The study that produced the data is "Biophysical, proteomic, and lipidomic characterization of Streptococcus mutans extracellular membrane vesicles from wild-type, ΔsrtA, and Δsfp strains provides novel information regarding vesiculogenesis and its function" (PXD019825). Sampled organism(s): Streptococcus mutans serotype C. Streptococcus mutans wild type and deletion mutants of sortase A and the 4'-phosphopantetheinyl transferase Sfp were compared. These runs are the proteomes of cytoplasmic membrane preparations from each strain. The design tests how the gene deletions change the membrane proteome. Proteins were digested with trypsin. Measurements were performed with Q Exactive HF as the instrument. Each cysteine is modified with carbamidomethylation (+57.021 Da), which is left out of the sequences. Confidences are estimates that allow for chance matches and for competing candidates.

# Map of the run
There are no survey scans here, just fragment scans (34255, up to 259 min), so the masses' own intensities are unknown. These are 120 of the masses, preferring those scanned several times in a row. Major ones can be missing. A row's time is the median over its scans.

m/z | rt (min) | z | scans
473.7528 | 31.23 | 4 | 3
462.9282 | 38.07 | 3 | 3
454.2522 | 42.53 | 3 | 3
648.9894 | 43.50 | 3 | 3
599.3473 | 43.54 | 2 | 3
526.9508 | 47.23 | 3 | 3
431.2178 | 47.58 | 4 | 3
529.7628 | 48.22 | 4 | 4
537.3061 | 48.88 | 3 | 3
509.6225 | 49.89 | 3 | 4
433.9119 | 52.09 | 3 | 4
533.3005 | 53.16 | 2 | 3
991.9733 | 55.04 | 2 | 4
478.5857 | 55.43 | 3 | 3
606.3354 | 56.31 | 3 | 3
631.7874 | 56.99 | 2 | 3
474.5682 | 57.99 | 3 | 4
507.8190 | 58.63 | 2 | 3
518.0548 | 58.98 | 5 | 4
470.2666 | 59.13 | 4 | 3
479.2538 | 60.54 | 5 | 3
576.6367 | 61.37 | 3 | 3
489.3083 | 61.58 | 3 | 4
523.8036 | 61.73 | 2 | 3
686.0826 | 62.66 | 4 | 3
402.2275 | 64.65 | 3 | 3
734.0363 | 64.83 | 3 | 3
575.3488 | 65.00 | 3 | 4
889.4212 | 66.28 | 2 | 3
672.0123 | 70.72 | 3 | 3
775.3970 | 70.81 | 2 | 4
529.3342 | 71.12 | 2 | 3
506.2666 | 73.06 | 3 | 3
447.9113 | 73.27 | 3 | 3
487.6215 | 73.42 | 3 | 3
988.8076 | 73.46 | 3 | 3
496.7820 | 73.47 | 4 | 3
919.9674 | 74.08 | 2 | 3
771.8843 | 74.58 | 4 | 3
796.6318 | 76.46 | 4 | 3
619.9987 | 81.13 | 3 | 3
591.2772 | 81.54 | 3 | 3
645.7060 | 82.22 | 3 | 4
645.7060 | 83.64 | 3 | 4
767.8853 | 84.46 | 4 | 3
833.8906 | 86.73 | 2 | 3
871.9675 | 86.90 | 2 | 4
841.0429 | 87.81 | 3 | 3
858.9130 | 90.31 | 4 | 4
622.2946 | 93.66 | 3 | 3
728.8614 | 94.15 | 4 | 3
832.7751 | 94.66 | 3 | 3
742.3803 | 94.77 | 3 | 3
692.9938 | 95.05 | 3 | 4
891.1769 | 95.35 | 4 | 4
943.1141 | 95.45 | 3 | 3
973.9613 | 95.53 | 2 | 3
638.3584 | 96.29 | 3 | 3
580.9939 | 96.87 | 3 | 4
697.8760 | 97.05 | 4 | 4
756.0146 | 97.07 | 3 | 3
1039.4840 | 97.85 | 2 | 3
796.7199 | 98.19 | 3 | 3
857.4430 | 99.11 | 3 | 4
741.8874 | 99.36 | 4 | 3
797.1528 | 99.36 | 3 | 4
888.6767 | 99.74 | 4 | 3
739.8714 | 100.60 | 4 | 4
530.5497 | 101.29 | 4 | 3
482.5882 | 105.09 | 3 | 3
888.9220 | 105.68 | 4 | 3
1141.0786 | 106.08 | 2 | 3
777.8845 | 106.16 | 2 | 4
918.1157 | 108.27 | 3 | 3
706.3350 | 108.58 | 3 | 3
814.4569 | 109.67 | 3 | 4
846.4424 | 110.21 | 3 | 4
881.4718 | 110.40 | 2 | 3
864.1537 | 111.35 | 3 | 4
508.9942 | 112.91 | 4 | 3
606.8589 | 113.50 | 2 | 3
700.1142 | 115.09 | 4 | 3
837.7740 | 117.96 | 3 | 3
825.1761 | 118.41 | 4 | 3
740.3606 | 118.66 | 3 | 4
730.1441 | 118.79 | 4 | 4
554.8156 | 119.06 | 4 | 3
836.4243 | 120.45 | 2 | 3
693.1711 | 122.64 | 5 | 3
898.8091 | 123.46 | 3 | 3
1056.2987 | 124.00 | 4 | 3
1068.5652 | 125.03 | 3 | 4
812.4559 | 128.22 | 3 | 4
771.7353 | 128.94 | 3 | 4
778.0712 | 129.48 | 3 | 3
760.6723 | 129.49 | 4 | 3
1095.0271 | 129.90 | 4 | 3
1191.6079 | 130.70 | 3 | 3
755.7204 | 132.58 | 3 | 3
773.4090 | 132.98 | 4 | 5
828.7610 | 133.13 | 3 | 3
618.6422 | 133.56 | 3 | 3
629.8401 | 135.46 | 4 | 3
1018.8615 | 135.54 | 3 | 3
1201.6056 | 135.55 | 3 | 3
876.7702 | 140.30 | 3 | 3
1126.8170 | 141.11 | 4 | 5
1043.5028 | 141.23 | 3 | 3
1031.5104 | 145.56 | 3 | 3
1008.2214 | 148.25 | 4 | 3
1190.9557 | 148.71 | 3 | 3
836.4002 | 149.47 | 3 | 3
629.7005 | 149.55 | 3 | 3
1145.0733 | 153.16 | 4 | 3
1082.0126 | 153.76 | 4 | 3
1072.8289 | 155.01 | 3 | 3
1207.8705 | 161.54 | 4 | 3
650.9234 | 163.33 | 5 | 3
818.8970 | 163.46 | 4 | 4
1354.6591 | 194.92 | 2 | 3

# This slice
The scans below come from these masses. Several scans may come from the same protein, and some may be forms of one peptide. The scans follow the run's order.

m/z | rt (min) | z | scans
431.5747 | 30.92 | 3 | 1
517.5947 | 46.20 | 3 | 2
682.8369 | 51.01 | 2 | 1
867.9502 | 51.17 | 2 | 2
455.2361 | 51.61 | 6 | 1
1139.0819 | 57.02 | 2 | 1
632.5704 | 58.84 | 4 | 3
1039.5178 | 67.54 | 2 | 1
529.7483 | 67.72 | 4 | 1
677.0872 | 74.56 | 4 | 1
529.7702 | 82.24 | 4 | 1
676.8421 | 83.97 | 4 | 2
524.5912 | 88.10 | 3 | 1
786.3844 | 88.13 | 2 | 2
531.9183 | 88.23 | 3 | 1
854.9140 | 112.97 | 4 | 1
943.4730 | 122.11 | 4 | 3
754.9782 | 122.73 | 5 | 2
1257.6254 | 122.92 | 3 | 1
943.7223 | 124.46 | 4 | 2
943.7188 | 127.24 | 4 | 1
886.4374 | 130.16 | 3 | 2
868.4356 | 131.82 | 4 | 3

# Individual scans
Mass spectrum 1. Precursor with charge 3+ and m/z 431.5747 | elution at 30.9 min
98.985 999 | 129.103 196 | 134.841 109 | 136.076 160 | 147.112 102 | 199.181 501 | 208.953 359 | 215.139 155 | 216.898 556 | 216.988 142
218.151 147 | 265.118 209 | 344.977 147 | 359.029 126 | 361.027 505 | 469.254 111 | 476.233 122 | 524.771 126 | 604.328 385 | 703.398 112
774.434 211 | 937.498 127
Ions assigned:
- y1 +K, 147.112
- y2 +A, 218.151
- y4 +EE, 476.233
- y5 +K, 604.328
- y6 +V, 703.398
- y7 +A, 774.434
- y8 +Y, 937.498
- y8(2+), 469.254
- y1-H2O, 129.103
- y9-H2O(2+), 524.771
- a2, 199.181
- imm. Y, 136.076
Top candidate: LIEYAVKEEAK (99%)
From: Foldase protein PrsA (prsA, Q8CVC6)

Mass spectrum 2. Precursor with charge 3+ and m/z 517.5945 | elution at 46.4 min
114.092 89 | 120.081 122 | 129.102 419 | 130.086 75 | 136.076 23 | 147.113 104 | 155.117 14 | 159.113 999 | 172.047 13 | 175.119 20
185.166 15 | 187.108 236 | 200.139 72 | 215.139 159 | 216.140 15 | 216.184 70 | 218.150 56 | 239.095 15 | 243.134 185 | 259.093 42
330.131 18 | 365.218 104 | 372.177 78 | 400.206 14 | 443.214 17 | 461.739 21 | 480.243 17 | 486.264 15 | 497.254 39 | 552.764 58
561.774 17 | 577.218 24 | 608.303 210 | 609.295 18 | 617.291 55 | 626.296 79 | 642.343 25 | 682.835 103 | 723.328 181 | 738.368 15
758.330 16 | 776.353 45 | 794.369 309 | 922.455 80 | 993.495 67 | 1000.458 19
Ions assigned:
- y1 +K, 147.113
- y2 +A, 218.150
- y3 +F, 365.218
- y4 +D, 480.243
- y6 +GA, 608.303
- y7 +D, 723.328
- y8 +A, 794.369
- y9 +K, 922.455
- y9(2+), 461.739
- y10 +A, 993.495
- y10(2+), 497.254
- y11(2+) +E, 561.774
- y12(2+) +E, 626.296
- y13(2+) +L, 682.835
- b2 +SV, 187.108
- y1-H2O, 129.102
- y1-NH3, 130.086
- y2-H2O, 200.139
- y8-H2O, 776.353
- y11-H2O(2+), 552.764
- y12-H2O(2+), 617.291
- a2, 159.113
- internal LE-CO, 215.139
- internal LE, 243.134
- internal EE, 259.093
- internal EEA, 330.131
- internal LEE, 372.177
- internal LEEA, 443.214
- imm. F, 120.081
Top candidate: SVLEEAKADGADFAK (99%)
From: Foldase protein PrsA (prsA, Q8CVC6)

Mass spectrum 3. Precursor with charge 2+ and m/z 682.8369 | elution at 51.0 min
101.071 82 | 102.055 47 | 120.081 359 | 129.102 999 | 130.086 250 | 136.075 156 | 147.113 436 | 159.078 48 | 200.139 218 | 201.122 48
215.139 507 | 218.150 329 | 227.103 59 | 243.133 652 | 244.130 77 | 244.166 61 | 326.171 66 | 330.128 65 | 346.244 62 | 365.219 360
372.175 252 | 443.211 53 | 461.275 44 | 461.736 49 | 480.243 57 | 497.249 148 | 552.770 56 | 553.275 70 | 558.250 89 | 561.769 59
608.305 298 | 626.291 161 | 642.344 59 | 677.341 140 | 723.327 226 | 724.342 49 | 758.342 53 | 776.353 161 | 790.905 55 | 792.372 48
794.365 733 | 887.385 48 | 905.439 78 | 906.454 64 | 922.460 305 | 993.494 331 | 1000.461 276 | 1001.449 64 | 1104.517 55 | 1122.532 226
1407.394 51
Against scan 2, the neutral mass is about 186.10 Da lighter. Recurring here: that scan's y7, y8, y9, y9(2+), y10, y10(2+), y11(2+) and y12(2+).
Ions assigned:
- y1 +K, 147.113
- y2 +A, 218.150
- y3 +F, 365.219
- y4 +D, 480.243
- y6 +GA, 608.305
- y7 +D, 723.327
- y8 +A, 794.365
- y9 +K, 922.460
- y9(2+), 461.736
- y10 +A, 993.494
- y10(2+), 497.249
- y11 +E, 1122.532
- y11(2+), 561.769
- y12(2+) +E, 626.291
- b2 +LE, 243.133
- b3 +E, 372.175
- b4 +A, 443.211
- b6 +KA, 642.344
- b10, 1000.461
- y1-H2O, 129.102
- y1-NH3, 130.086
- y2-H2O, 200.139
- y2-NH3, 201.122
- y8-H2O, 776.353
- y9-NH3, 905.439
- y11-H2O, 1104.517
- y11-H2O(2+), 552.770
- a2, 215.139
- internal EEA, 330.128
- imm. E, 102.055
- imm. F, 120.081
- y11-H2O(2+) 13C, 553.275
Top candidate: LEEAKADGADFAK (99%)
From: Foldase protein PrsA (prsA, Q8CVC6)

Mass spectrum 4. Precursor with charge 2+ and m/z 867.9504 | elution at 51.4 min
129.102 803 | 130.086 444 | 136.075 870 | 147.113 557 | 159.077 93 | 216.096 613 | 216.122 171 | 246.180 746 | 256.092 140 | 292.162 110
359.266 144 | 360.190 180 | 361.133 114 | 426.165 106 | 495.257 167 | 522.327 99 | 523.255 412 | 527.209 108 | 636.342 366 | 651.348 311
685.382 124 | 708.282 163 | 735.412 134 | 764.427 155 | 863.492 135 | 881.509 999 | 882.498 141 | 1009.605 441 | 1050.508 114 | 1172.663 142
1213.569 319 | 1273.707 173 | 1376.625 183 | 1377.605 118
Ions assigned:
- y1 +K, 147.113
- y2 +V, 246.180
- y3 +I, 359.266
- y4 +Y, 522.327
- y5 +Y, 685.382
- y7 +PV, 881.509
- y8 +K, 1009.605
- y9 +Y, 1172.663
- y10 +T, 1273.707
- b2 +AS, 159.077
- b4 +DS, 361.133
- b10, 1050.508
- b11 +Y, 1213.569
- b12 +Y, 1376.625
- y1-H2O, 129.102
- y1-NH3, 130.086
- b3-H2O, 256.092
- b7-H2O, 708.282
- internal YK, 292.162
- internal PVY, 360.190
- internal PVYY, 523.255
- imm. Y, 136.075
Top candidate: ASDSTTYKPVYYIVK (99%)
From: Foldase protein PrsA (prsA, Q8CVC6)

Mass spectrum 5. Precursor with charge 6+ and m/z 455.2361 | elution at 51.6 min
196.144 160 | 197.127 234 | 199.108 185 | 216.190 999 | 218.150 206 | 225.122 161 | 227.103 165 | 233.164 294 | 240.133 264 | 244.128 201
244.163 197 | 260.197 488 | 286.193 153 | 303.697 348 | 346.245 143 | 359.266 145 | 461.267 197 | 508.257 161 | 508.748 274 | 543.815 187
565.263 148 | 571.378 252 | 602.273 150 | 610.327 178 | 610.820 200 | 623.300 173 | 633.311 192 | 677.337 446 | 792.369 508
Ions assigned:
- y2 +AK, 218.150
- y3 +K, 346.245
- y4 +D, 461.267
- y6 +SE, 677.337
- y7 +D, 792.369
- b5, 565.263
- y9-H2O(2+), 508.257
- y9-NH3(2+), 508.748
- b11-NH3(2+), 633.311
Top candidate: SAYKDYKPEVTAQVIQLDSEDKAK (90%)
From: Foldase protein PrsA (prsA, Q8CVC6)

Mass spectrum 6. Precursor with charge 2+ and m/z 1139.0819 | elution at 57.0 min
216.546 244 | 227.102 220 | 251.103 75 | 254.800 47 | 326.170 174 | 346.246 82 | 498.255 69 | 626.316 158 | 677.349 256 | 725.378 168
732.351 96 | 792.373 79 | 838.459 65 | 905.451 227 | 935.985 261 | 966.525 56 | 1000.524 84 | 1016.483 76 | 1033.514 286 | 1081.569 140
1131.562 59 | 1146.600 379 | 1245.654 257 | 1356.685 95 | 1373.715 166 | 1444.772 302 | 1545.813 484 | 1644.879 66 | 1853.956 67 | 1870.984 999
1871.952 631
Relative to scan 5, the neutral mass is about 449.22 Da lighter. The peaks in common include that scan's y3, y6 and y7.
Ions assigned:
- y3 +KAK, 346.246
- y6 +SED, 677.349
- y7 +D, 792.373
- y8 +L, 905.451
- y9 +Q, 1033.514
- y10 +I, 1146.600
- y11 +V, 1245.654
- y12 +Q, 1373.715
- y13 +A, 1444.772
- y14 +T, 1545.813
- y15 +V, 1644.879
- y17 +PE, 1870.984
- y17(2+), 935.985
- y19(2+) +YK, 1081.569
- b6, 732.351
- b10, 1131.562
- y9-NH3, 1016.483
- y12-NH3, 1356.685
- y17-NH3, 1853.956
- a2, 251.103
- internal PE, 227.102
- internal PEV, 326.170
- internal PEVTA, 498.255
- internal PEVTAQ, 626.316
Top candidate: DYKPEVTAQVIQLDSEDKAK (99%)
From: Foldase protein PrsA (prsA, Q8CVC6)

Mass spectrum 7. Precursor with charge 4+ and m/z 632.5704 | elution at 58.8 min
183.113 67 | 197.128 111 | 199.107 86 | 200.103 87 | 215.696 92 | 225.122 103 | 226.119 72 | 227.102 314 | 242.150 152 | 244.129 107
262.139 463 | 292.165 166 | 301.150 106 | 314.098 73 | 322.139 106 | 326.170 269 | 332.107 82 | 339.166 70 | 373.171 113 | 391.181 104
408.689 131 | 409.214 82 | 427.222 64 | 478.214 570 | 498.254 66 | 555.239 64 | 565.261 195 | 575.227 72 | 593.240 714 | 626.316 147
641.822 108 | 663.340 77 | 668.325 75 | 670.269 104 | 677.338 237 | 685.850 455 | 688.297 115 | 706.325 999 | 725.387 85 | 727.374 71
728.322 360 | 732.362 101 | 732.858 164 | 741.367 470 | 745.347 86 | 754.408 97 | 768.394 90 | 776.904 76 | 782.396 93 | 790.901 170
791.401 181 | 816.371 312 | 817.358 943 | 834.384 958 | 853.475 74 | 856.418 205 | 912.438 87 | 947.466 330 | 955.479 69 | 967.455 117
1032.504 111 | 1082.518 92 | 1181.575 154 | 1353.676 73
Compared with scan 5, this peptide measures about 199.12 Da lighter. Recurring here: scan 5's b5. Moved by the same mass: scan 5's y4 to 262.139 (y2 here), y6 to 478.214 (y4 here), y7 to 593.240 (y5 here).
Ions assigned:
- y2 +DK, 262.139
- y3 +E, 391.181
- y4 +S, 478.214
- y5 +D, 593.240
- y6 +L, 706.325
- y7 +Q, 834.384
- y8 +I, 947.466
- b3 +SAY, 322.139
- b5 +KD, 565.261
- b6 +Y, 728.322
- b7 +K, 856.418
- b9 +PE, 1082.518
- b10 +V, 1181.575
- b11(2+) +T, 641.822
- b12 +A, 1353.676
- b12(2+), 677.338
- b13(2+) +Q, 741.367
- b14(2+) +V, 790.901
- y2-H2O, 244.129
- y3-H2O, 373.171
- y5-H2O, 575.227
- y7-H2O, 816.371
- y7-NH3, 817.358
- y7-H2O(2+), 408.689
- b13-H2O(2+), 732.362
- b13-NH3(2+), 732.858
- internal PE-CO, 199.107
- internal AQ, 200.103
- internal PE, 227.102
- internal IQ, 242.150
- internal YK, 292.165
- internal TAQ, 301.150
- internal DSE-H2O, 314.098
- internal PEV, 326.170
- internal DSE, 332.107
- internal PEVT, 427.222
- internal PEVTA, 498.254
- internal PEVTAQ, 626.316
- b14(2+) 13C, 791.401
Top candidate: SAYKDYKPEVTAQVIQLDSEDK (99%)
From: Foldase protein PrsA (prsA, Q8CVC6)

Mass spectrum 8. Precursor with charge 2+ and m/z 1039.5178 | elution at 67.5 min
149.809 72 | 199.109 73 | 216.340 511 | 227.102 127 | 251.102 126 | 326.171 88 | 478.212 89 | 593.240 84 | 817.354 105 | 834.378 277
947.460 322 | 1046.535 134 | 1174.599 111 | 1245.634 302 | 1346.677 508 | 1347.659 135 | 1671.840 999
Compared with scan 6, this peptide measures about 199.13 Da lighter. Moved by the same mass: that scan's y6 to 478.212 (y4 here), y7 to 593.240 (y5 here), y9 to 834.378 (y7 here), y10 to 947.460 (y8 here), y11 to 1046.535 (y9 here).
Ions assigned:
- y4, 478.212
- y5 +D, 593.240
- y7 +QL, 834.378
- y8 +I, 947.460
- y9 +V, 1046.535
- y10 +Q, 1174.599
- y11 +A, 1245.634
- y12 +T, 1346.677
- y15 +PEV, 1671.840
- y7-NH3, 817.354
- a2, 251.102
- internal PE-CO, 199.109
- internal PE, 227.102
- internal PEV, 326.171
Top candidate: DYKPEVTAQVIQLDSEDK (99%)
From: Foldase protein PrsA (prsA, Q8CVC6)

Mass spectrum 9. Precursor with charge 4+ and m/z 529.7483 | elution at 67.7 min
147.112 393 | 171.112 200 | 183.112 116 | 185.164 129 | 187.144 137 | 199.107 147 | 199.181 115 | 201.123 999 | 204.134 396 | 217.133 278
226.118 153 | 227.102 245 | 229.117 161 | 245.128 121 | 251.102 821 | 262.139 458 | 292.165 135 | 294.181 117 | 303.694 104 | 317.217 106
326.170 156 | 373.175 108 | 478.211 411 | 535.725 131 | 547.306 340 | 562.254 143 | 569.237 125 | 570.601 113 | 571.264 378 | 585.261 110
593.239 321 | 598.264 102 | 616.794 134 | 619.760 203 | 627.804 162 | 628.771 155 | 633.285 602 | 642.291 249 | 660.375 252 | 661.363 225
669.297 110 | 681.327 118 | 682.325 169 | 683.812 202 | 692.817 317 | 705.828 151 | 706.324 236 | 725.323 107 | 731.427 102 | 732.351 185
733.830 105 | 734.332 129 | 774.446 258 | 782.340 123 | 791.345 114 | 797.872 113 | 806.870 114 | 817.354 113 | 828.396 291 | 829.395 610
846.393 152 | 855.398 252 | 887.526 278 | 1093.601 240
Ions assigned: -
Top candidate: none found

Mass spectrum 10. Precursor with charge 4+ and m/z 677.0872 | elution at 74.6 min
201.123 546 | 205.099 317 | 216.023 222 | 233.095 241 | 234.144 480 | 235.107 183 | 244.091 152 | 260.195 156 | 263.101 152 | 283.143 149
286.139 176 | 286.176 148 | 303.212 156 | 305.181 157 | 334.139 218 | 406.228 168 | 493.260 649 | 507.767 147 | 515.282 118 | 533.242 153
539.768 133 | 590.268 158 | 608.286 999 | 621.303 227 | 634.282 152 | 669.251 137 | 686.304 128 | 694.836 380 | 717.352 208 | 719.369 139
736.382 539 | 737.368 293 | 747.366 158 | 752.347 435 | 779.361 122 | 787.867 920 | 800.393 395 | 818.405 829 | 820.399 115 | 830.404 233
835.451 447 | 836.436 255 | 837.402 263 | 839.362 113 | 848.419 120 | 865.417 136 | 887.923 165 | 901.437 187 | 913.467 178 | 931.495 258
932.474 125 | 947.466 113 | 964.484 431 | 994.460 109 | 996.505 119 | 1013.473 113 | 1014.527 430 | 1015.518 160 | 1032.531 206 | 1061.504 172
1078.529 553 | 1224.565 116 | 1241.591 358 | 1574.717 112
Ions assigned:
- y2 +SK, 234.144
- y3 +A, 305.181
- y4 +T, 406.228
- y5 +S, 493.260
- y6 +N[Deamidated], 608.286
- y7 +K, 736.382
- y8 +V, 835.451
- y9 +E, 964.484
- y10 +N, 1078.529
- y10(2+), 539.768
- y11 +Y, 1241.591
- y11(2+), 621.303
- y12(2+) +F, 694.836
- y13(2+) +D, 752.347
- y14 +A, 1574.717
- y14(2+), 787.867
- y15(2+) +V, 837.402
- y16(2+) +T, 887.923
- b3 +IAT, 286.176
- b7, 717.352
- b8 +T, 818.405
- b9 +I, 931.495
- b10 +T, 1032.531
- y6-H2O, 590.268
- y9-NH3, 947.466
- y10-NH3, 1061.504
- y11-NH3, 1224.565
- y14-NH3(2+), 779.361
- b8-H2O, 800.393
- b9-H2O, 913.467
- b10-H2O, 1014.527
- b10-NH3, 1015.518
- b10-H2O(2+), 507.767
- internal TV, 201.123
- internal TM-CO, 205.099
- internal TM, 233.095
- internal DF-CO, 235.107
- internal NE, 244.091
- internal DF, 263.101
- internal VAD, 286.139
- internal ADF, 334.139
Top candidate: IATMKGDTITVADFYNEVKN[Deamidated]STASK (99%)
From: Foldase protein PrsA (prsA, Q8CVC6)

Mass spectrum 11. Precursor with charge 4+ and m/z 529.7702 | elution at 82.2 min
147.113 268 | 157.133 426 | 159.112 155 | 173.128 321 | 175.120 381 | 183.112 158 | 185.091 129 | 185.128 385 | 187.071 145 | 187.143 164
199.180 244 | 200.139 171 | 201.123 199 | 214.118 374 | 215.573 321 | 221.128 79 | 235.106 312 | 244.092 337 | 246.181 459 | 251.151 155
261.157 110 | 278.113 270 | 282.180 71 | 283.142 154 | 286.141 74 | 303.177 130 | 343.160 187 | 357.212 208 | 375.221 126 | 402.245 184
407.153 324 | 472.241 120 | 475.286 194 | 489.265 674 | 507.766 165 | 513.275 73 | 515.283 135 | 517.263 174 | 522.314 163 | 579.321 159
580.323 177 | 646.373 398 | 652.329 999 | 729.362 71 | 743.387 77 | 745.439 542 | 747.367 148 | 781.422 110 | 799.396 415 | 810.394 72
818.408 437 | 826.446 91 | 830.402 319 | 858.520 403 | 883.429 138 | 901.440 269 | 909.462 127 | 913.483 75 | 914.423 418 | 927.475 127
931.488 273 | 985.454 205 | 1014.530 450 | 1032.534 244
Against scan 10, this peptide measures about 589.27 Da lighter. Shared peaks include that scan's b8, b9 and b10. Moved by the same mass: that scan's y7 to 147.113 (y1 here), y8 to 246.181 (y2 here), y9 to 375.221 (y3 here), y10 to 489.265 (y4 here), y11 to 652.329 (y5 here).
Ions assigned:
- y1 +K, 147.113
- y2 +V, 246.181
- y3 +E, 375.221
- y4 +N, 489.265
- y5 +Y, 652.329
- y6 +F, 799.396
- y7 +D, 914.423
- y8 +A, 985.454
- b2 +IA, 185.128
- b8, 818.408
- b9 +I, 931.488
- b10 +T, 1032.534
- y3-H2O, 357.212
- y4-NH3, 472.241
- b9-H2O, 913.483
- b10-H2O, 1014.530
- b10-H2O(2+), 507.766
- a2, 157.133
- internal TV-CO, 173.128
- internal TV-H2O, 183.112
- internal AD, 187.071
- internal TV, 201.123
- internal NE, 244.092
- internal YN, 278.113
- internal VAD, 286.141
- internal NEV, 343.160
- internal YNE, 407.153
Top candidate: IATMKGDTITVADFYNEVK (99%)
From: Foldase protein PrsA (prsA, Q8CVC6)

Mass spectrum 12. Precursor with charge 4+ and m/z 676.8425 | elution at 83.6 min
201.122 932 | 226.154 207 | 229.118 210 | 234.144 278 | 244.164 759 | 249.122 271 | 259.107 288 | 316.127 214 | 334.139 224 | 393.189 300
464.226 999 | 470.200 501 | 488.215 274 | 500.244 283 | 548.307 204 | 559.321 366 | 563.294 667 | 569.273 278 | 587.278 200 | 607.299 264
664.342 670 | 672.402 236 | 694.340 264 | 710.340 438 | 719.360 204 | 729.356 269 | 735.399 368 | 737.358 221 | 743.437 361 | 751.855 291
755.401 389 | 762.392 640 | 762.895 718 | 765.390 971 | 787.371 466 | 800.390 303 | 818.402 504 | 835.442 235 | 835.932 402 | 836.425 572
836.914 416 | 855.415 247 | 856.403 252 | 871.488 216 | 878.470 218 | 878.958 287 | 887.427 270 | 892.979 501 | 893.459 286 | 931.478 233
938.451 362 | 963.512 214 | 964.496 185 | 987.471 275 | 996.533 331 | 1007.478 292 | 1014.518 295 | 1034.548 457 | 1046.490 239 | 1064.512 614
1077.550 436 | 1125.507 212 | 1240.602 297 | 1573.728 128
Against scan 10, the neutral mass is about 0.98 Da lighter. Recurring here: that scan's b8, b9 and y2. Moved by the same mass: that scan's y6 to 607.299, y7 to 735.399, y9 to 963.512, y10 to 1077.550, y11 to 1240.602.
Ions assigned:
- y2 +SK, 234.144
- y6, 607.299
- y7 +K, 735.399
- y9 +EV, 963.512
- y10 +N, 1077.550
- y11 +Y, 1240.602
- y12(2+) +F, 694.340
- y13(2+) +D, 751.855
- y14 +A, 1573.728
- y14(2+), 787.371
- y15(2+) +V, 836.914
- y16(2+) +T, 887.427
- b8, 818.402
- b9 +I, 931.478
- b8-H2O, 800.390
- b10-H2O, 1014.518
Top candidate: IATMKGDTITVADFYNEVKNSTASK (99%)
From: Foldase protein PrsA (prsA, Q8CVC6)
Apparently also in the isolation window: EFGATVIDMGGGQTTVASMR, 3+, precursor 676.66. Ions: b3 334.139, y3 393.189, y4 464.226, y5 563.294, y6 664.342, y7 765.390, y11 1064.512

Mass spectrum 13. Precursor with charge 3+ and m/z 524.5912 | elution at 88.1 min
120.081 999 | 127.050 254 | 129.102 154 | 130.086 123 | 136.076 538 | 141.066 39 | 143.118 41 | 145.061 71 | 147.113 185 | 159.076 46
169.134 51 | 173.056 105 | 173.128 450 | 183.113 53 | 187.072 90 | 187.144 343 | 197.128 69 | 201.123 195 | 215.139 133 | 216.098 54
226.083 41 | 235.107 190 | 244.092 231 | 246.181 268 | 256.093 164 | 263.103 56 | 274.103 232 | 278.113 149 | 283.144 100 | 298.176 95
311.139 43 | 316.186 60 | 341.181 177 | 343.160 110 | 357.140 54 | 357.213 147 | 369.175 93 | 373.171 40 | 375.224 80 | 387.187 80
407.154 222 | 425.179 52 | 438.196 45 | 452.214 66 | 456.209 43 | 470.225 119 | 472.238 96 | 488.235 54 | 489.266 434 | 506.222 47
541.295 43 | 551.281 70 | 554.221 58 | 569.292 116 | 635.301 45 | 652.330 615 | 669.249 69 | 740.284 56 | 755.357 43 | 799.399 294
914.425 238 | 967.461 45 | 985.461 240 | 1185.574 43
Relative to scan 11, this peptide measures about 544.30 Da lighter. Recurring here: scan 11's y1, y2, y3, y4, y5, y6, y7 and y8. Shifted by that mass: scan 11's b8 to 274.103 (b3 here), b9 to 387.187 (b4 here), b10 to 488.235 (b5 here).
Ions assigned:
- y1 +K, 147.113
- y2 +V, 246.181
- y3 +E, 375.224
- y4 +N, 489.266
- y5 +Y, 652.330
- y6 +F, 799.399
- y7 +D, 914.425
- y8 +A, 985.461
- y10 +TV, 1185.574
- b2 +GD, 173.056
- b3 +T, 274.103
- b4 +I, 387.187
- b5 +T, 488.235
- y1-H2O, 129.102
- y1-NH3, 130.086
- y3-H2O, 357.213
- y4-NH3, 472.238
- y5-NH3, 635.301
- b3-H2O, 256.093
- b4-H2O, 369.175
- b5-H2O, 470.225
- b6-H2O, 569.292
- b8-H2O, 755.357
- a2, 145.061
- internal AD-CO, 159.076
- internal TV-CO, 173.128
- internal TV-H2O, 183.113
- internal AD, 187.072
- internal TI-CO, 187.144
- internal TI-H2O, 197.128
- internal TV, 201.123
- internal TI, 215.139
- internal NE-CO, 216.098
- internal NE-H2O, 226.083
- internal DF-CO, 235.107
- internal NE, 244.092
- internal DF, 263.103
- internal YN, 278.113
- internal FY-CO, 283.144
- internal TIT-H2O, 298.176
- internal FY, 311.139
- internal TIT, 316.186
- internal NEV, 343.160
- internal YNE, 407.154
- internal FYN, 425.179
- internal YNEV, 506.222
- internal FYNE, 554.221
- imm. F, 120.081
- imm. Y, 136.076
Top candidate: GDTITVADFYNEVK (99%)
From: Foldase protein PrsA (prsA, Q8CVC6)

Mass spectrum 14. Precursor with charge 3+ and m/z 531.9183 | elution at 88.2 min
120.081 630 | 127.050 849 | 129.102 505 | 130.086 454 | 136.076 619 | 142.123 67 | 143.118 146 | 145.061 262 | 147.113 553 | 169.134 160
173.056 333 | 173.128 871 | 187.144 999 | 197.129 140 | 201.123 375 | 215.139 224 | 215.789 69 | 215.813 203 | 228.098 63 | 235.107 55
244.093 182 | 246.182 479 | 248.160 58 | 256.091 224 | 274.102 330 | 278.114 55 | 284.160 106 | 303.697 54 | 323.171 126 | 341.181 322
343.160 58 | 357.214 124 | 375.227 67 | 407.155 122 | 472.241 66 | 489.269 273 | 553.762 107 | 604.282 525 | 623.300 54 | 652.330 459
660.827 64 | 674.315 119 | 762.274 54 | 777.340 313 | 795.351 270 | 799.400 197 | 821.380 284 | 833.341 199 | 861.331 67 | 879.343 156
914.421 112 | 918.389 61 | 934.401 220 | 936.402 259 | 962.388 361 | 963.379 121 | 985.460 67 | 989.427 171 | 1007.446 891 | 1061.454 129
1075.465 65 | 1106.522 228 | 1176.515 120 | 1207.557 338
Compared with scan 13, this peptide measures about 21.98 Da heavier. Recurring here: that scan's b2, b3, y1, y2, y3, y4, y5 and y6. Moved by the same mass: that scan's y7 to 936.402, y8 to 1007.446, y10 to 1207.557.
Ions assigned:
- y1 +K, 147.113
- y2 +V, 246.182
- y3 +E, 375.227
- y4 +N, 489.269
- y5 +Y, 652.330
- y6 +F, 799.400
- y7 +D[Cation:Na], 936.402
- y8 +A, 1007.446
- y9 +V, 1106.522
- y9(2+), 553.762
- y10 +T, 1207.557
- y10(2+), 604.282
- y11(2+) +I, 660.827
- b2 +GD, 173.056
- b3 +T, 274.102
- b8, 795.351
- y1-H2O, 129.102
- y1-NH3, 130.086
- y3-H2O, 357.214
- y4-NH3, 472.241
- y7-H2O, 918.389
- y8-H2O, 989.427
- b3-H2O, 256.091
- b8-H2O, 777.340
- a2, 145.061
- internal TV-CO, 173.128
- internal TI-CO, 187.144
- internal TI-H2O, 197.129
- internal TV, 201.123
- internal TI, 215.139
- internal NE, 244.093
- internal YN, 278.114
- internal NEV, 343.160
- internal YNE, 407.155
- imm. F, 120.081
- imm. Y, 136.076
Top candidate: GDTITVADFYNEVK and a sodium ion in place of a proton (+21.982 Da), position not fixed by the fragments (90%)
From: Foldase protein PrsA (prsA, Q8CVC6)

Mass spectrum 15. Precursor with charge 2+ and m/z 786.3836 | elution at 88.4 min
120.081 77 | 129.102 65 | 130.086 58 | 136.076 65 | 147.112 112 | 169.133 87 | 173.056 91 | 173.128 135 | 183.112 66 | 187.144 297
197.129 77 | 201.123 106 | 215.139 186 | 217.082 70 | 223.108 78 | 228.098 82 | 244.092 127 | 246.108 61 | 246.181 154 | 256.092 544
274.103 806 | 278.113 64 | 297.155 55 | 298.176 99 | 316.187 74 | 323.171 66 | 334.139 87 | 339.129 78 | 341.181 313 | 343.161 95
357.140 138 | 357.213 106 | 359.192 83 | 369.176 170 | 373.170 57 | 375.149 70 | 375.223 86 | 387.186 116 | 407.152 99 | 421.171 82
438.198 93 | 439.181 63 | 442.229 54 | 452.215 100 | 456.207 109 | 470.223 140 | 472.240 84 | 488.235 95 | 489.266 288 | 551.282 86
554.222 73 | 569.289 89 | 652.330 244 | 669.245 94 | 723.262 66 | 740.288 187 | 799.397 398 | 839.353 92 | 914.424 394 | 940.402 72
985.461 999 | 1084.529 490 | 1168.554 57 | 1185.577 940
Same neutral mass as scan 13, in a different charge state and at about the same time. Recurring here: scan 13's y2, y3, y4, y5, y6, y7, y8 and y10.
Ions assigned:
- y1 +K, 147.112
- y2 +V, 246.181
- y3 +E, 375.223
- y4 +N, 489.266
- y5 +Y, 652.330
- y6 +F, 799.397
- y7 +D, 914.424
- y8 +A, 985.461
- y9 +V, 1084.529
- y10 +T, 1185.577
- b2 +GD, 173.056
- b3 +T, 274.103
- b4 +I, 387.186
- b5 +T, 488.235
- y1-H2O, 129.102
- y1-NH3, 130.086
- y3-H2O, 357.213
- y4-NH3, 472.240
- y10-NH3, 1168.554
- b3-H2O, 256.092
- b4-H2O, 369.176
- b5-H2O, 470.223
- b6-H2O, 569.289
- a3, 246.108
- a4, 359.192
- internal TV-CO, 173.128
- internal TV-H2O, 183.112
- internal TI-CO, 187.144
- internal TI-H2O, 197.129
- internal TV, 201.123
- internal TI, 215.139
- internal DT, 217.082
- internal NE, 244.092
- internal YN, 278.113
- internal TIT-H2O, 298.176
- internal TIT, 316.187
- internal ADF, 334.139
- internal NEV, 343.161
- internal FYNE, 554.222
- imm. F, 120.081
- imm. Y, 136.076
Top candidate: GDTITVADFYNEVK (99%)
From: Foldase protein PrsA (prsA, Q8CVC6)

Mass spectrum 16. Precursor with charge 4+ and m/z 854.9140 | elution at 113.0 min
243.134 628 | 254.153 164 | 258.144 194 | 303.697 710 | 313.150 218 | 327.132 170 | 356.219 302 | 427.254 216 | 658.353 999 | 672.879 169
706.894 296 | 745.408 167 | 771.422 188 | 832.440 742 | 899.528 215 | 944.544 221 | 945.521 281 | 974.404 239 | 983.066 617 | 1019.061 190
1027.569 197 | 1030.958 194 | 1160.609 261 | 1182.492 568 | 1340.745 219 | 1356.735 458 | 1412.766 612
Ions assigned:
- y7, 745.408
- y8 +S, 832.440
- y9 +L, 945.521
- y13, 1356.735
- b18(2+), 974.404
- b19(2+) +L, 1030.958
- y10-NH3, 1027.569
- internal PSQ, 313.150
Top candidate: DNTKGDKTEYSFDSGSTNLPSQVLSAALN[Deamidated]LDK (50%)
From: Foldase protein PrsA (prsA, Q8CVC6), if the peptide is right

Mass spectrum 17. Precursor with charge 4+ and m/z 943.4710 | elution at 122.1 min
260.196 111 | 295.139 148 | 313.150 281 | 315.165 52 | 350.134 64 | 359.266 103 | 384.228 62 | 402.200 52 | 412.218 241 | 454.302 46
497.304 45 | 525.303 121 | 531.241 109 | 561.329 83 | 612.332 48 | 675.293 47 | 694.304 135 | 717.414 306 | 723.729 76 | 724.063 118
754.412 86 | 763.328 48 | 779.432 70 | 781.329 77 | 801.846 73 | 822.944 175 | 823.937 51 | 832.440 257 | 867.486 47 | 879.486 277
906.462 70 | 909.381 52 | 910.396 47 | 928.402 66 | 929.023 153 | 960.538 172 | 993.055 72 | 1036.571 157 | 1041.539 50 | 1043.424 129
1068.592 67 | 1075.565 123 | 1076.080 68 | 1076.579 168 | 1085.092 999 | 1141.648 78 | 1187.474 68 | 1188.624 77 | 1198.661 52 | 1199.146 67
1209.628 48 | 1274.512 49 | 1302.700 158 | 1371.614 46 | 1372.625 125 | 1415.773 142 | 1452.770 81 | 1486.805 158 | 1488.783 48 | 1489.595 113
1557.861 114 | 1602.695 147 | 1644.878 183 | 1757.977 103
Ions assigned:
- y2 +IK, 260.196
- y3 +V, 359.266
- y5 +SD, 561.329
- y7 +GV, 717.414
- y8 +D, 832.440
- y9 +K, 960.538
- y10 +D, 1075.565
- y11 +L, 1188.624
- y12 +N, 1302.700
- y13 +L, 1415.773
- y14 +A, 1486.805
- y15 +A, 1557.861
- y15(2+), 779.432
- y16 +S, 1644.878
- y16(2+), 822.944
- y17 +L, 1757.977
- y17(2+), 879.486
- y18(2+) +V, 929.023
- y19(2+) +Q, 993.055
- y20(2+) +S, 1036.571
- y21(2+) +P, 1085.092
- y21(3+), 723.729
- y22(2+) +L, 1141.648
- y23(2+) +N, 1198.661
- b4, 402.200
- b5 +E, 531.241
- b6 +Y, 694.304
- b7 +S, 781.329
- b8 +F, 928.402
- b9 +D, 1043.424
- b11 +SG, 1187.474
- b12 +S, 1274.512
- b14 +TN, 1489.595
- b15 +L, 1602.695
- b15(2+), 801.846
- y21-H2O(2+), 1076.080
- y21-NH3(2+), 1076.579
- b7-H2O, 763.328
- b8-H2O, 910.396
- internal PSQ-H2O, 295.139
- internal PSQ, 313.150
- internal SQV, 315.165
- internal SFD, 350.134
- internal NLPS, 412.218
- internal PSQVL, 525.303
- internal PSQVLS, 612.332
- y21(3+) 13C, 724.063
Top candidate: GDKTEYSFDSGSTNLPSQVLSAALNLDKDGVSDVIK (99%)
From: Foldase protein PrsA (prsA, Q8CVC6)

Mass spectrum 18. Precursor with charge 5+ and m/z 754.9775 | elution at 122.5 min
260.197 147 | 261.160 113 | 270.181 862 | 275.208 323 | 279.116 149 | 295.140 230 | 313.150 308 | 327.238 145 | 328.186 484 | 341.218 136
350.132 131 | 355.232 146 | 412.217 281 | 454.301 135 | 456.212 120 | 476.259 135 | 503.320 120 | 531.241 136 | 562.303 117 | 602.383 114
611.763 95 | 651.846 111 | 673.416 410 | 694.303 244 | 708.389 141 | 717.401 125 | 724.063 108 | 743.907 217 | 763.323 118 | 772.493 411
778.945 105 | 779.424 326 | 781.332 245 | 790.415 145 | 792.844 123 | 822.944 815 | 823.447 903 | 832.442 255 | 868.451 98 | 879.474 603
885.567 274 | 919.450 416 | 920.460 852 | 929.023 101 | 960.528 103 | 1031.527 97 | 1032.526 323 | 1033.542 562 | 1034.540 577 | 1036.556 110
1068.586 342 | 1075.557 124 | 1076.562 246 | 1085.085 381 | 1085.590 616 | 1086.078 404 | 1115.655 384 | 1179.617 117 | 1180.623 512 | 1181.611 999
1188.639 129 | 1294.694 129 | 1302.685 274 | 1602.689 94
The same neutral mass as scan 17, in a different charge state and at about the same time. The peaks in common include that scan's y11, y12, y15(2+), y16(2+), y17(2+), y18(2+), y20(2+) and y21(2+).
Ions assigned:
- y2 +IK, 260.197
- y7, 717.401
- y8 +D, 832.442
- y9 +K, 960.528
- y10 +D, 1075.557
- y11 +L, 1188.639
- y12 +N, 1302.685
- y12(2+), 651.846
- y13(2+) +L, 708.389
- y14(2+) +A, 743.907
- y15(2+) +A, 779.424
- y16(2+) +S, 822.944
- y17(2+) +L, 879.474
- y18(2+) +V, 929.023
- y20(2+) +SQ, 1036.556
- y21(2+) +P, 1085.085
- b5, 531.241
- b6 +Y, 694.303
- b7 +S, 781.332
- b15, 1602.689
- y21-NH3(2+), 1076.562
- b7-H2O, 763.323
- b15-H2O(2+), 792.844
- internal PSQ-H2O, 295.140
- internal PSQ, 313.150
- internal DVI, 328.186
- internal QVL, 341.218
- internal SFD, 350.132
- internal NLPS, 412.217
- y16(2+) 13C, 823.447
- y21(2+) 13C, 1085.590
Top candidate: GDKTEYSFDSGSTNLPSQVLSAALNLDKDGVSDVIK (99%)
From: Foldase protein PrsA (prsA, Q8CVC6)

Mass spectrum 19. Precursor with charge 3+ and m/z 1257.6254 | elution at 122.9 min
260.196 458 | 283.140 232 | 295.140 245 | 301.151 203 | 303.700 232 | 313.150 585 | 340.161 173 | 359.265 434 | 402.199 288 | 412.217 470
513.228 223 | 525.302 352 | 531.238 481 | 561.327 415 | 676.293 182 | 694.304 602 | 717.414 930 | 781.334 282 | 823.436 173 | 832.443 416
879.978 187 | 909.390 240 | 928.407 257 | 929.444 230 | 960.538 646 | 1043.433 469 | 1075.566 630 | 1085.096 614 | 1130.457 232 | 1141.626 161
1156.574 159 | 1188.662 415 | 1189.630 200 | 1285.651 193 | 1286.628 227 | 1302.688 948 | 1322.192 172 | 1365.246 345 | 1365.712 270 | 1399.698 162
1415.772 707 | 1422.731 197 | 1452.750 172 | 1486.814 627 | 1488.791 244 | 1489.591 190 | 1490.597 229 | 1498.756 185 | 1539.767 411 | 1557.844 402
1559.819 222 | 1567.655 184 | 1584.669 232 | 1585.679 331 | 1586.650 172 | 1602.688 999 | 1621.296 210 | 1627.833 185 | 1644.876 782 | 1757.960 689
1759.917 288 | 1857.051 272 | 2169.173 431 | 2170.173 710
The same neutral mass as scan 17, in a different charge state. The peaks in common include scan 17's y12, y13, y14, y15, y16, y17, y21(2+) and y22(2+).
Ions assigned:
- y2 +IK, 260.196
- y3 +V, 359.265
- y5 +SD, 561.327
- y7 +GV, 717.414
- y8 +D, 832.443
- y9 +K, 960.538
- y10 +D, 1075.566
- y11 +L, 1188.662
- y12 +N, 1302.688
- y13 +L, 1415.772
- y14 +A, 1486.814
- y15 +A, 1557.844
- y16 +S, 1644.876
- y17 +L, 1757.960
- y18 +V, 1857.051
- y21 +PSQ, 2169.173
- y21(2+), 1085.096
- y22(2+) +L, 1141.626
- b3 +GDK, 301.151
- b4 +T, 402.199
- b5 +E, 531.238
- b6 +Y, 694.304
- b7 +S, 781.334
- b8 +F, 928.407
- b9 +D, 1043.433
- b10 +S, 1130.457
- b14, 1489.591
- b15 +L, 1602.688
- y12-NH3, 1285.651
- y16-NH3, 1627.833
- y23-H2O(2+), 1189.630
- b3-H2O, 283.140
- b5-H2O, 513.228
- b6-H2O, 676.293
- b15-H2O, 1584.669
- b15-NH3, 1585.679
- internal PSQ-H2O, 295.140
- internal PSQ, 313.150
- internal NLPS, 412.217
- internal PSQVL, 525.302
- b14 13C, 1490.597
- y21 13C, 2170.173
Top candidate: GDKTEYSFDSGSTNLPSQVLSAALNLDKDGVSDVIK (99%)
From: Foldase protein PrsA (prsA, Q8CVC6)

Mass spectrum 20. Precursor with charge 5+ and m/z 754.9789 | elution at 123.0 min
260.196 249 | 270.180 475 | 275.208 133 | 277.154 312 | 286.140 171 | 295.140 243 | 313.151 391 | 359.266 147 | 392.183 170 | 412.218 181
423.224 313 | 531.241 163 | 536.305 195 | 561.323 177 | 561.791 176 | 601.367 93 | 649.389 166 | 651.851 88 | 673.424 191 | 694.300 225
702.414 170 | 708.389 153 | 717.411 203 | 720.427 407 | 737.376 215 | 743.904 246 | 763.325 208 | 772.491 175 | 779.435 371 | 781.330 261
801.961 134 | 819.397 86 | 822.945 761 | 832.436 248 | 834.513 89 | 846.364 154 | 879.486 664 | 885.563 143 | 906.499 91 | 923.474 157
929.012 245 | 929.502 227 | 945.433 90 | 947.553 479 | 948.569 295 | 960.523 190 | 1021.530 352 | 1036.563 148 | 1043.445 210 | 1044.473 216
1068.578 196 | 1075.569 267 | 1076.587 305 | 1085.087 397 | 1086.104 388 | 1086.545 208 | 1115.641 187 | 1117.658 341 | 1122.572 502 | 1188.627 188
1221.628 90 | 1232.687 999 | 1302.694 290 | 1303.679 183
Same neutral mass as scan 17, at another charge. Recurring here: that scan's y11, y12, y15(2+), y16(2+), y17(2+), y18(2+), y20(2+) and y21(2+).
Ions assigned:
- y2 +IK, 260.196
- y3 +V, 359.266
- y5 +SD, 561.323
- y7 +GV, 717.411
- y8 +D, 832.436
- y9 +K, 960.523
- y10 +D, 1075.569
- y11 +L, 1188.627
- y12 +N, 1302.694
- y12(2+), 651.851
- y13(2+) +L, 708.389
- y14(2+) +A, 743.904
- y15(2+) +A, 779.435
- y16(2+) +S, 822.945
- y17(2+) +L, 879.486
- y18(2+) +V, 929.012
- y20(2+) +SQ, 1036.563
- y21(2+) +P, 1085.087
- b5, 531.241
- b6 +Y, 694.300
- b7 +S, 781.330
- b9 +FD, 1043.445
- y21-NH3(2+), 1076.587
- b7-H2O, 763.325
- internal PSQ-H2O, 295.140
- internal PSQ, 313.151
- internal NLPS, 412.218
Top candidate: GDKTEYSFDSGSTNLPSQVLSAALNLDKDGVSDVIK (99%)
From: Foldase protein PrsA (prsA, Q8CVC6)
Apparently also in the isolation window: QVNAYATAPLFYSVGDTLFGK, 3+, precursor 754.72. Ions: y7 737.376, b8 819.397, y9 923.474, y10 1086.545

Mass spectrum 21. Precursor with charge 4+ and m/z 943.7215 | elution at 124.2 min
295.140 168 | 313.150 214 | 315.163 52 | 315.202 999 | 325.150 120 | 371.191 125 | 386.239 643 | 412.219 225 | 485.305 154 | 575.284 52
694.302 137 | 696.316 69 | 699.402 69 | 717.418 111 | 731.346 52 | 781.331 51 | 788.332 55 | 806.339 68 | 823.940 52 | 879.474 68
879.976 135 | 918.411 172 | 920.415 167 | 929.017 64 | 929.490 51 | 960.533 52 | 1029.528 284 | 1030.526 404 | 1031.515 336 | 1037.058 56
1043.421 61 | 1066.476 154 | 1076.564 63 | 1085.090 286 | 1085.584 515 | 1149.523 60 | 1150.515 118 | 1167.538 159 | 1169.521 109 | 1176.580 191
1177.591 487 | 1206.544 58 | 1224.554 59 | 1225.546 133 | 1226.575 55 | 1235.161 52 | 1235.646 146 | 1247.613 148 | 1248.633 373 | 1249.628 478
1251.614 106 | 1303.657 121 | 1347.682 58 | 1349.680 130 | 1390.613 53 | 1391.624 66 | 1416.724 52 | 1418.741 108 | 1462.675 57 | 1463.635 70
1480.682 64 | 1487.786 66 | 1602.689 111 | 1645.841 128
Compared with scan 20, this peptide measures about 1.00 Da heavier. Shared peaks include that scan's b6, b7, y7 and y9. Shifted by that mass, divided by the ion's charge: that scan's y17(2+) to 879.976, y20(2+) to 1037.058, y21(2+) to 1085.584.
Ions assigned:
- y7, 717.418
- y9 +KD, 960.533
- y12 +N[Deamidated]LD, 1303.657
- y14 +AL, 1487.786
- y16 +SA, 1645.841
- y17(2+) +L, 879.976
- y20(2+) +SQV, 1037.058
- y21(2+) +P, 1085.584
- b6, 694.302
- b7 +S, 781.331
- b9 +FD, 1043.421
- b15, 1602.689
- y7-H2O, 699.402
- y21-H2O(2+), 1076.564
- b24-NH3(2+), 1226.575
Top candidate: GDKTEYSFDSGSTNLPSQVLSAALN[Deamidated]LDKDGVSDVIK (85%)
From: Foldase protein PrsA (prsA, Q8CVC6)

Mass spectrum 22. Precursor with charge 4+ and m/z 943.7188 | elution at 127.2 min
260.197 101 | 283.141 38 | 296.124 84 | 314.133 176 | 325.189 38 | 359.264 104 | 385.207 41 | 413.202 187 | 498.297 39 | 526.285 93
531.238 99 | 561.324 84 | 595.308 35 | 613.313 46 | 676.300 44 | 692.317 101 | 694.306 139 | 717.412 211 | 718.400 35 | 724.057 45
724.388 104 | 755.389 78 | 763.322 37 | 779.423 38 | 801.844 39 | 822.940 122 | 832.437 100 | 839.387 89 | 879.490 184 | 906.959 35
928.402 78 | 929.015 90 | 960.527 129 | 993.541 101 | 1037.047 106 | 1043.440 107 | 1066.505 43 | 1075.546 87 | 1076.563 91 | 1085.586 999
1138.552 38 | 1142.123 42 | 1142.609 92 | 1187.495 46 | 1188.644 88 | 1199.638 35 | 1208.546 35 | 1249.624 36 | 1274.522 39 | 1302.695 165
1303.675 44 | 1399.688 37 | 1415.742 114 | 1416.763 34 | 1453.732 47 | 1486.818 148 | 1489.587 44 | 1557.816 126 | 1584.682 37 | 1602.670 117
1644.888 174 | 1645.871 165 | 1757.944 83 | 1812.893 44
Same precursor as scan 21, but 3 min later. A modification may sit on another residue here, which would move the fragments between the two sites. The peaks in common include scan 21's b6, b9, b15, y7, y9, y20(2+) and y21(2+).
Ions assigned:
- y2 +IK, 260.197
- y3 +V, 359.264
- y5 +SD, 561.324
- y7 +GV, 717.412
- y8 +D, 832.437
- y9 +K, 960.527
- y10 +D, 1075.546
- y11 +L, 1188.644
- y12 +N, 1302.695
- y14 +AL, 1486.818
- y15(2+) +A, 779.423
- y16 +S, 1644.888
- y16(2+), 822.940
- y17 +L, 1757.944
- y17(2+), 879.490
- y18(2+) +V, 929.015
- y19(2+) +Q[Deamidated], 993.541
- y20(2+) +S, 1037.047
- y21(2+) +P, 1085.586
- y21(3+), 724.057
- y22(2+) +L, 1142.123
- b5, 531.238
- b6 +Y, 694.306
- b8 +SF, 928.402
- b9 +D, 1043.440
- b11 +SG, 1187.495
- b12 +S, 1274.522
- b14 +TN, 1489.587
- b15 +L, 1602.670
- b15(2+), 801.844
- b33(3+), 1138.552
- y21-H2O(2+), 1076.563
- b3-H2O, 283.141
- b6-H2O, 676.300
- b7-H2O, 763.322
- b15-H2O, 1584.682
- internal PSQ[Deamidated]-H2O, 296.124
- internal PSQ[Deamidated], 314.133
- internal NLP, 325.189
- internal PSQ[Deamidated]V, 413.202
- internal PSQ[Deamidated]VL, 526.285
- internal PSQ[Deamidated]VLS, 613.313
- y21(3+) 13C, 724.388
Top candidate: GDKTEYSFDSGSTNLPSQ[Deamidated]VLSAALNLDKDGVSDVIK (98%)
From: Foldase protein PrsA (prsA, Q8CVC6)

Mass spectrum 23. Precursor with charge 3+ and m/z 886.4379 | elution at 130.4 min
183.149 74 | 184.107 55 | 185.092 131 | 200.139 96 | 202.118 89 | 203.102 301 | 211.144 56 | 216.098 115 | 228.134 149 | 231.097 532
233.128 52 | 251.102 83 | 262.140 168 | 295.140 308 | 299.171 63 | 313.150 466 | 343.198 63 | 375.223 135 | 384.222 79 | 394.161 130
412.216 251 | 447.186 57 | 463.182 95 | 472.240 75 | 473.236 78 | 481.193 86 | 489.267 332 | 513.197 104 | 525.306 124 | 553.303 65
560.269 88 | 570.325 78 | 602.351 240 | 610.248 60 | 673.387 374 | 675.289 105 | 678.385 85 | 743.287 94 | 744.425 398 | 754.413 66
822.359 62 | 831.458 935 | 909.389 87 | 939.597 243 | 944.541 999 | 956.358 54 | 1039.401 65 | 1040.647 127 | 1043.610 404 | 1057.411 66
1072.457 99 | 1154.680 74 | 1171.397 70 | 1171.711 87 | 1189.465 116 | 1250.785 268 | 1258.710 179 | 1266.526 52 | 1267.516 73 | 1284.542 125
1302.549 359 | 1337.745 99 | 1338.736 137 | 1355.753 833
Ions assigned:
- y2 +DK, 262.140
- y3 +L, 375.223
- y4 +N, 489.267
- y5 +L, 602.351
- y6 +A, 673.387
- y7 +A, 744.425
- y8 +S, 831.458
- y9 +L, 944.541
- y10 +V, 1043.610
- y12 +SQ, 1258.710
- y13 +P, 1355.753
- y13(2+), 678.385
- b2 +TE, 231.097
- b3 +Y, 394.161
- b4 +S, 481.193
- b6 +FD, 743.287
- b11, 1189.465
- b12 +L, 1302.549
- y4-NH3, 472.240
- y13-H2O, 1337.745
- y13-NH3, 1338.736
- b4-H2O, 463.182
- b5-H2O, 610.248
- b9-H2O, 956.358
- b10-H2O, 1057.411
- b12-H2O, 1284.542
- a2, 203.102
- internal LP-CO, 183.149
- internal PS, 185.092
- internal NL-CO, 200.139
- internal LP, 211.144
- internal TN, 216.098
- internal NL, 228.134
- internal YS, 251.102
- internal PSQ-H2O, 295.140
- internal ALN, 299.171
- internal PSQ, 313.150
- internal LSAA, 343.198
- internal NLPS, 412.216
- internal YSFD, 513.197
- internal PSQVL, 525.306
Top candidate: TEYSFDSGSTNLPSQVLSAALNLDK (99%)
From: Foldase protein PrsA (prsA, Q8CVC6)

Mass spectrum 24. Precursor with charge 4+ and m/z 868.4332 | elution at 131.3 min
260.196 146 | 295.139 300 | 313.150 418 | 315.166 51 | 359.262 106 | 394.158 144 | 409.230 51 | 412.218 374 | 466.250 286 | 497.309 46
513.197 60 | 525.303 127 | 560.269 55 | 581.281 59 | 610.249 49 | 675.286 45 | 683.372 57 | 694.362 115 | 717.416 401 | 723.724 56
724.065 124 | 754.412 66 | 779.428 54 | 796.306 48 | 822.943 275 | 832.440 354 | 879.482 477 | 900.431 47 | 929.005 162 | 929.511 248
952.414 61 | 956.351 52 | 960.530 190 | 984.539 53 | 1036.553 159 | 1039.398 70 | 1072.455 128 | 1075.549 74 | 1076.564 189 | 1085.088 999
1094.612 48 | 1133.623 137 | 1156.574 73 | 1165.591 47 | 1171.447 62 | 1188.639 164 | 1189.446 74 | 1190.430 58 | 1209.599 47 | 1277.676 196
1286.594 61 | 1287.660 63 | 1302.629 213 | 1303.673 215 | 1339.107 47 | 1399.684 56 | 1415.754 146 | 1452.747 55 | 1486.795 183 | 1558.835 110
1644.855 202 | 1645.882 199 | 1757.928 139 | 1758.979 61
Compared with scan 18, this peptide measures about 300.15 Da lighter. Recurring here: scan 18's y10, y11, y15(2+), y16(2+), y17(2+), y18(2+), y20(2+) and y21(2+). Moved by the same mass: scan 18's b6 to 394.158 (b3 here).
Ions assigned:
- y2 +IK, 260.196
- y3 +V, 359.262
- y7, 717.416
- y8 +D, 832.440
- y9 +K, 960.530
- y10 +D, 1075.549
- y11 +L, 1188.639
- y13 +LN, 1415.754
- y14 +A, 1486.795
- y15(2+) +A, 779.428
- y16 +S, 1644.855
- y16(2+), 822.943
- y17 +L, 1757.928
- y17(2+), 879.482
- y18(2+) +V, 929.005
- y20(2+) +SQ, 1036.553
- y21(2+) +P, 1085.088
- y21(3+), 723.724
- b3 +TEY, 394.158
- b11, 1189.446
- y19-NH3(2+), 984.539
- y21-NH3(2+), 1076.564
- b5-H2O, 610.249
- b9-H2O, 956.351
- b11-H2O, 1171.447
- internal PSQ-H2O, 295.139
- internal PSQ, 313.150
- internal SQV, 315.166
- internal NLPS, 412.218
- internal YSFD, 513.197
- internal PSQVL, 525.303
- y21(3+) 13C, 724.065
- y18(2+) 13C, 929.511
Top candidate: TEYSFDSGSTNLPSQVLSAALNLDKDGVSDVIK (99%)
From: Foldase protein PrsA (prsA, Q8CVC6)

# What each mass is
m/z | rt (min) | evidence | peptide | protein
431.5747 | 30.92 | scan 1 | LIEYAVKEEAK | prsA
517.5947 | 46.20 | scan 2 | SVLEEAKADGADFAK | prsA
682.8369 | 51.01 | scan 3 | LEEAKADGADFAK | prsA
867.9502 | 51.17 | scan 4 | ASDSTTYKPVYYIVK | prsA
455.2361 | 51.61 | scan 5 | SAYKDYKPEVTAQVIQLDSEDKAK | prsA
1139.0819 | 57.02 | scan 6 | DYKPEVTAQVIQLDSEDKAK | prsA
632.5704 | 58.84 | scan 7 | SAYKDYKPEVTAQVIQLDSEDK | prsA
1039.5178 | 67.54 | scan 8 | DYKPEVTAQVIQLDSEDK | prsA
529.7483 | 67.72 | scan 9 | not assigned | -
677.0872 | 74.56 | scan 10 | IATMKGDTITVADFYNEVKN[Deamidated]STASK | prsA
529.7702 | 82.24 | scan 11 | IATMKGDTITVADFYNEVK | prsA
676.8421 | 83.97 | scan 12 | IATMKGDTITVADFYNEVKNSTASK | prsA
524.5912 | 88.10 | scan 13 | GDTITVADFYNEVK | prsA
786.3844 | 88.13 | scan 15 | GDTITVADFYNEVK | prsA
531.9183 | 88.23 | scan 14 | GDTITVADFYNEVK with a sodium ion in place of a proton (+21.982 Da) (unlocalised) | prsA
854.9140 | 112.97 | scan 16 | DNTKGDKTEYSFDSGSTNLPSQVLSAALN[Deamidated]LDK (uncertain) | prsA, if the peptide is right
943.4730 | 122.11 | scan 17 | GDKTEYSFDSGSTNLPSQVLSAALNLDKDGVSDVIK | prsA
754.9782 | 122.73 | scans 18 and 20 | GDKTEYSFDSGSTNLPSQVLSAALNLDKDGVSDVIK | prsA
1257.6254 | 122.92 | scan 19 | GDKTEYSFDSGSTNLPSQVLSAALNLDKDGVSDVIK | prsA
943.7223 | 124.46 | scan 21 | GDKTEYSFDSGSTNLPSQVLSAALN[Deamidated]LDKDGVSDVIK | prsA
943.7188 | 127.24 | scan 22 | GDKTEYSFDSGSTNLPSQ[Deamidated]VLSAALNLDKDGVSDVIK | prsA
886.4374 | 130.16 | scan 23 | TEYSFDSGSTNLPSQVLSAALNLDK | prsA
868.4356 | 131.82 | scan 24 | TEYSFDSGSTNLPSQVLSAALNLDKDGVSDVIK | prsA

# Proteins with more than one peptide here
- Scans 1, 2, 3, 4, 5, 6, 7, 8, 10, 11, 12, 13, 14, 15, 17, 18, 19, 20, 21, 22, 23 and 24: 14 peptides of Foldase protein PrsA (prsA, Q8CVC6). These scans cover residues 31-55, 118-128, 138-176 and 184-234 of its 333 residues. Scan 16 may belong here too.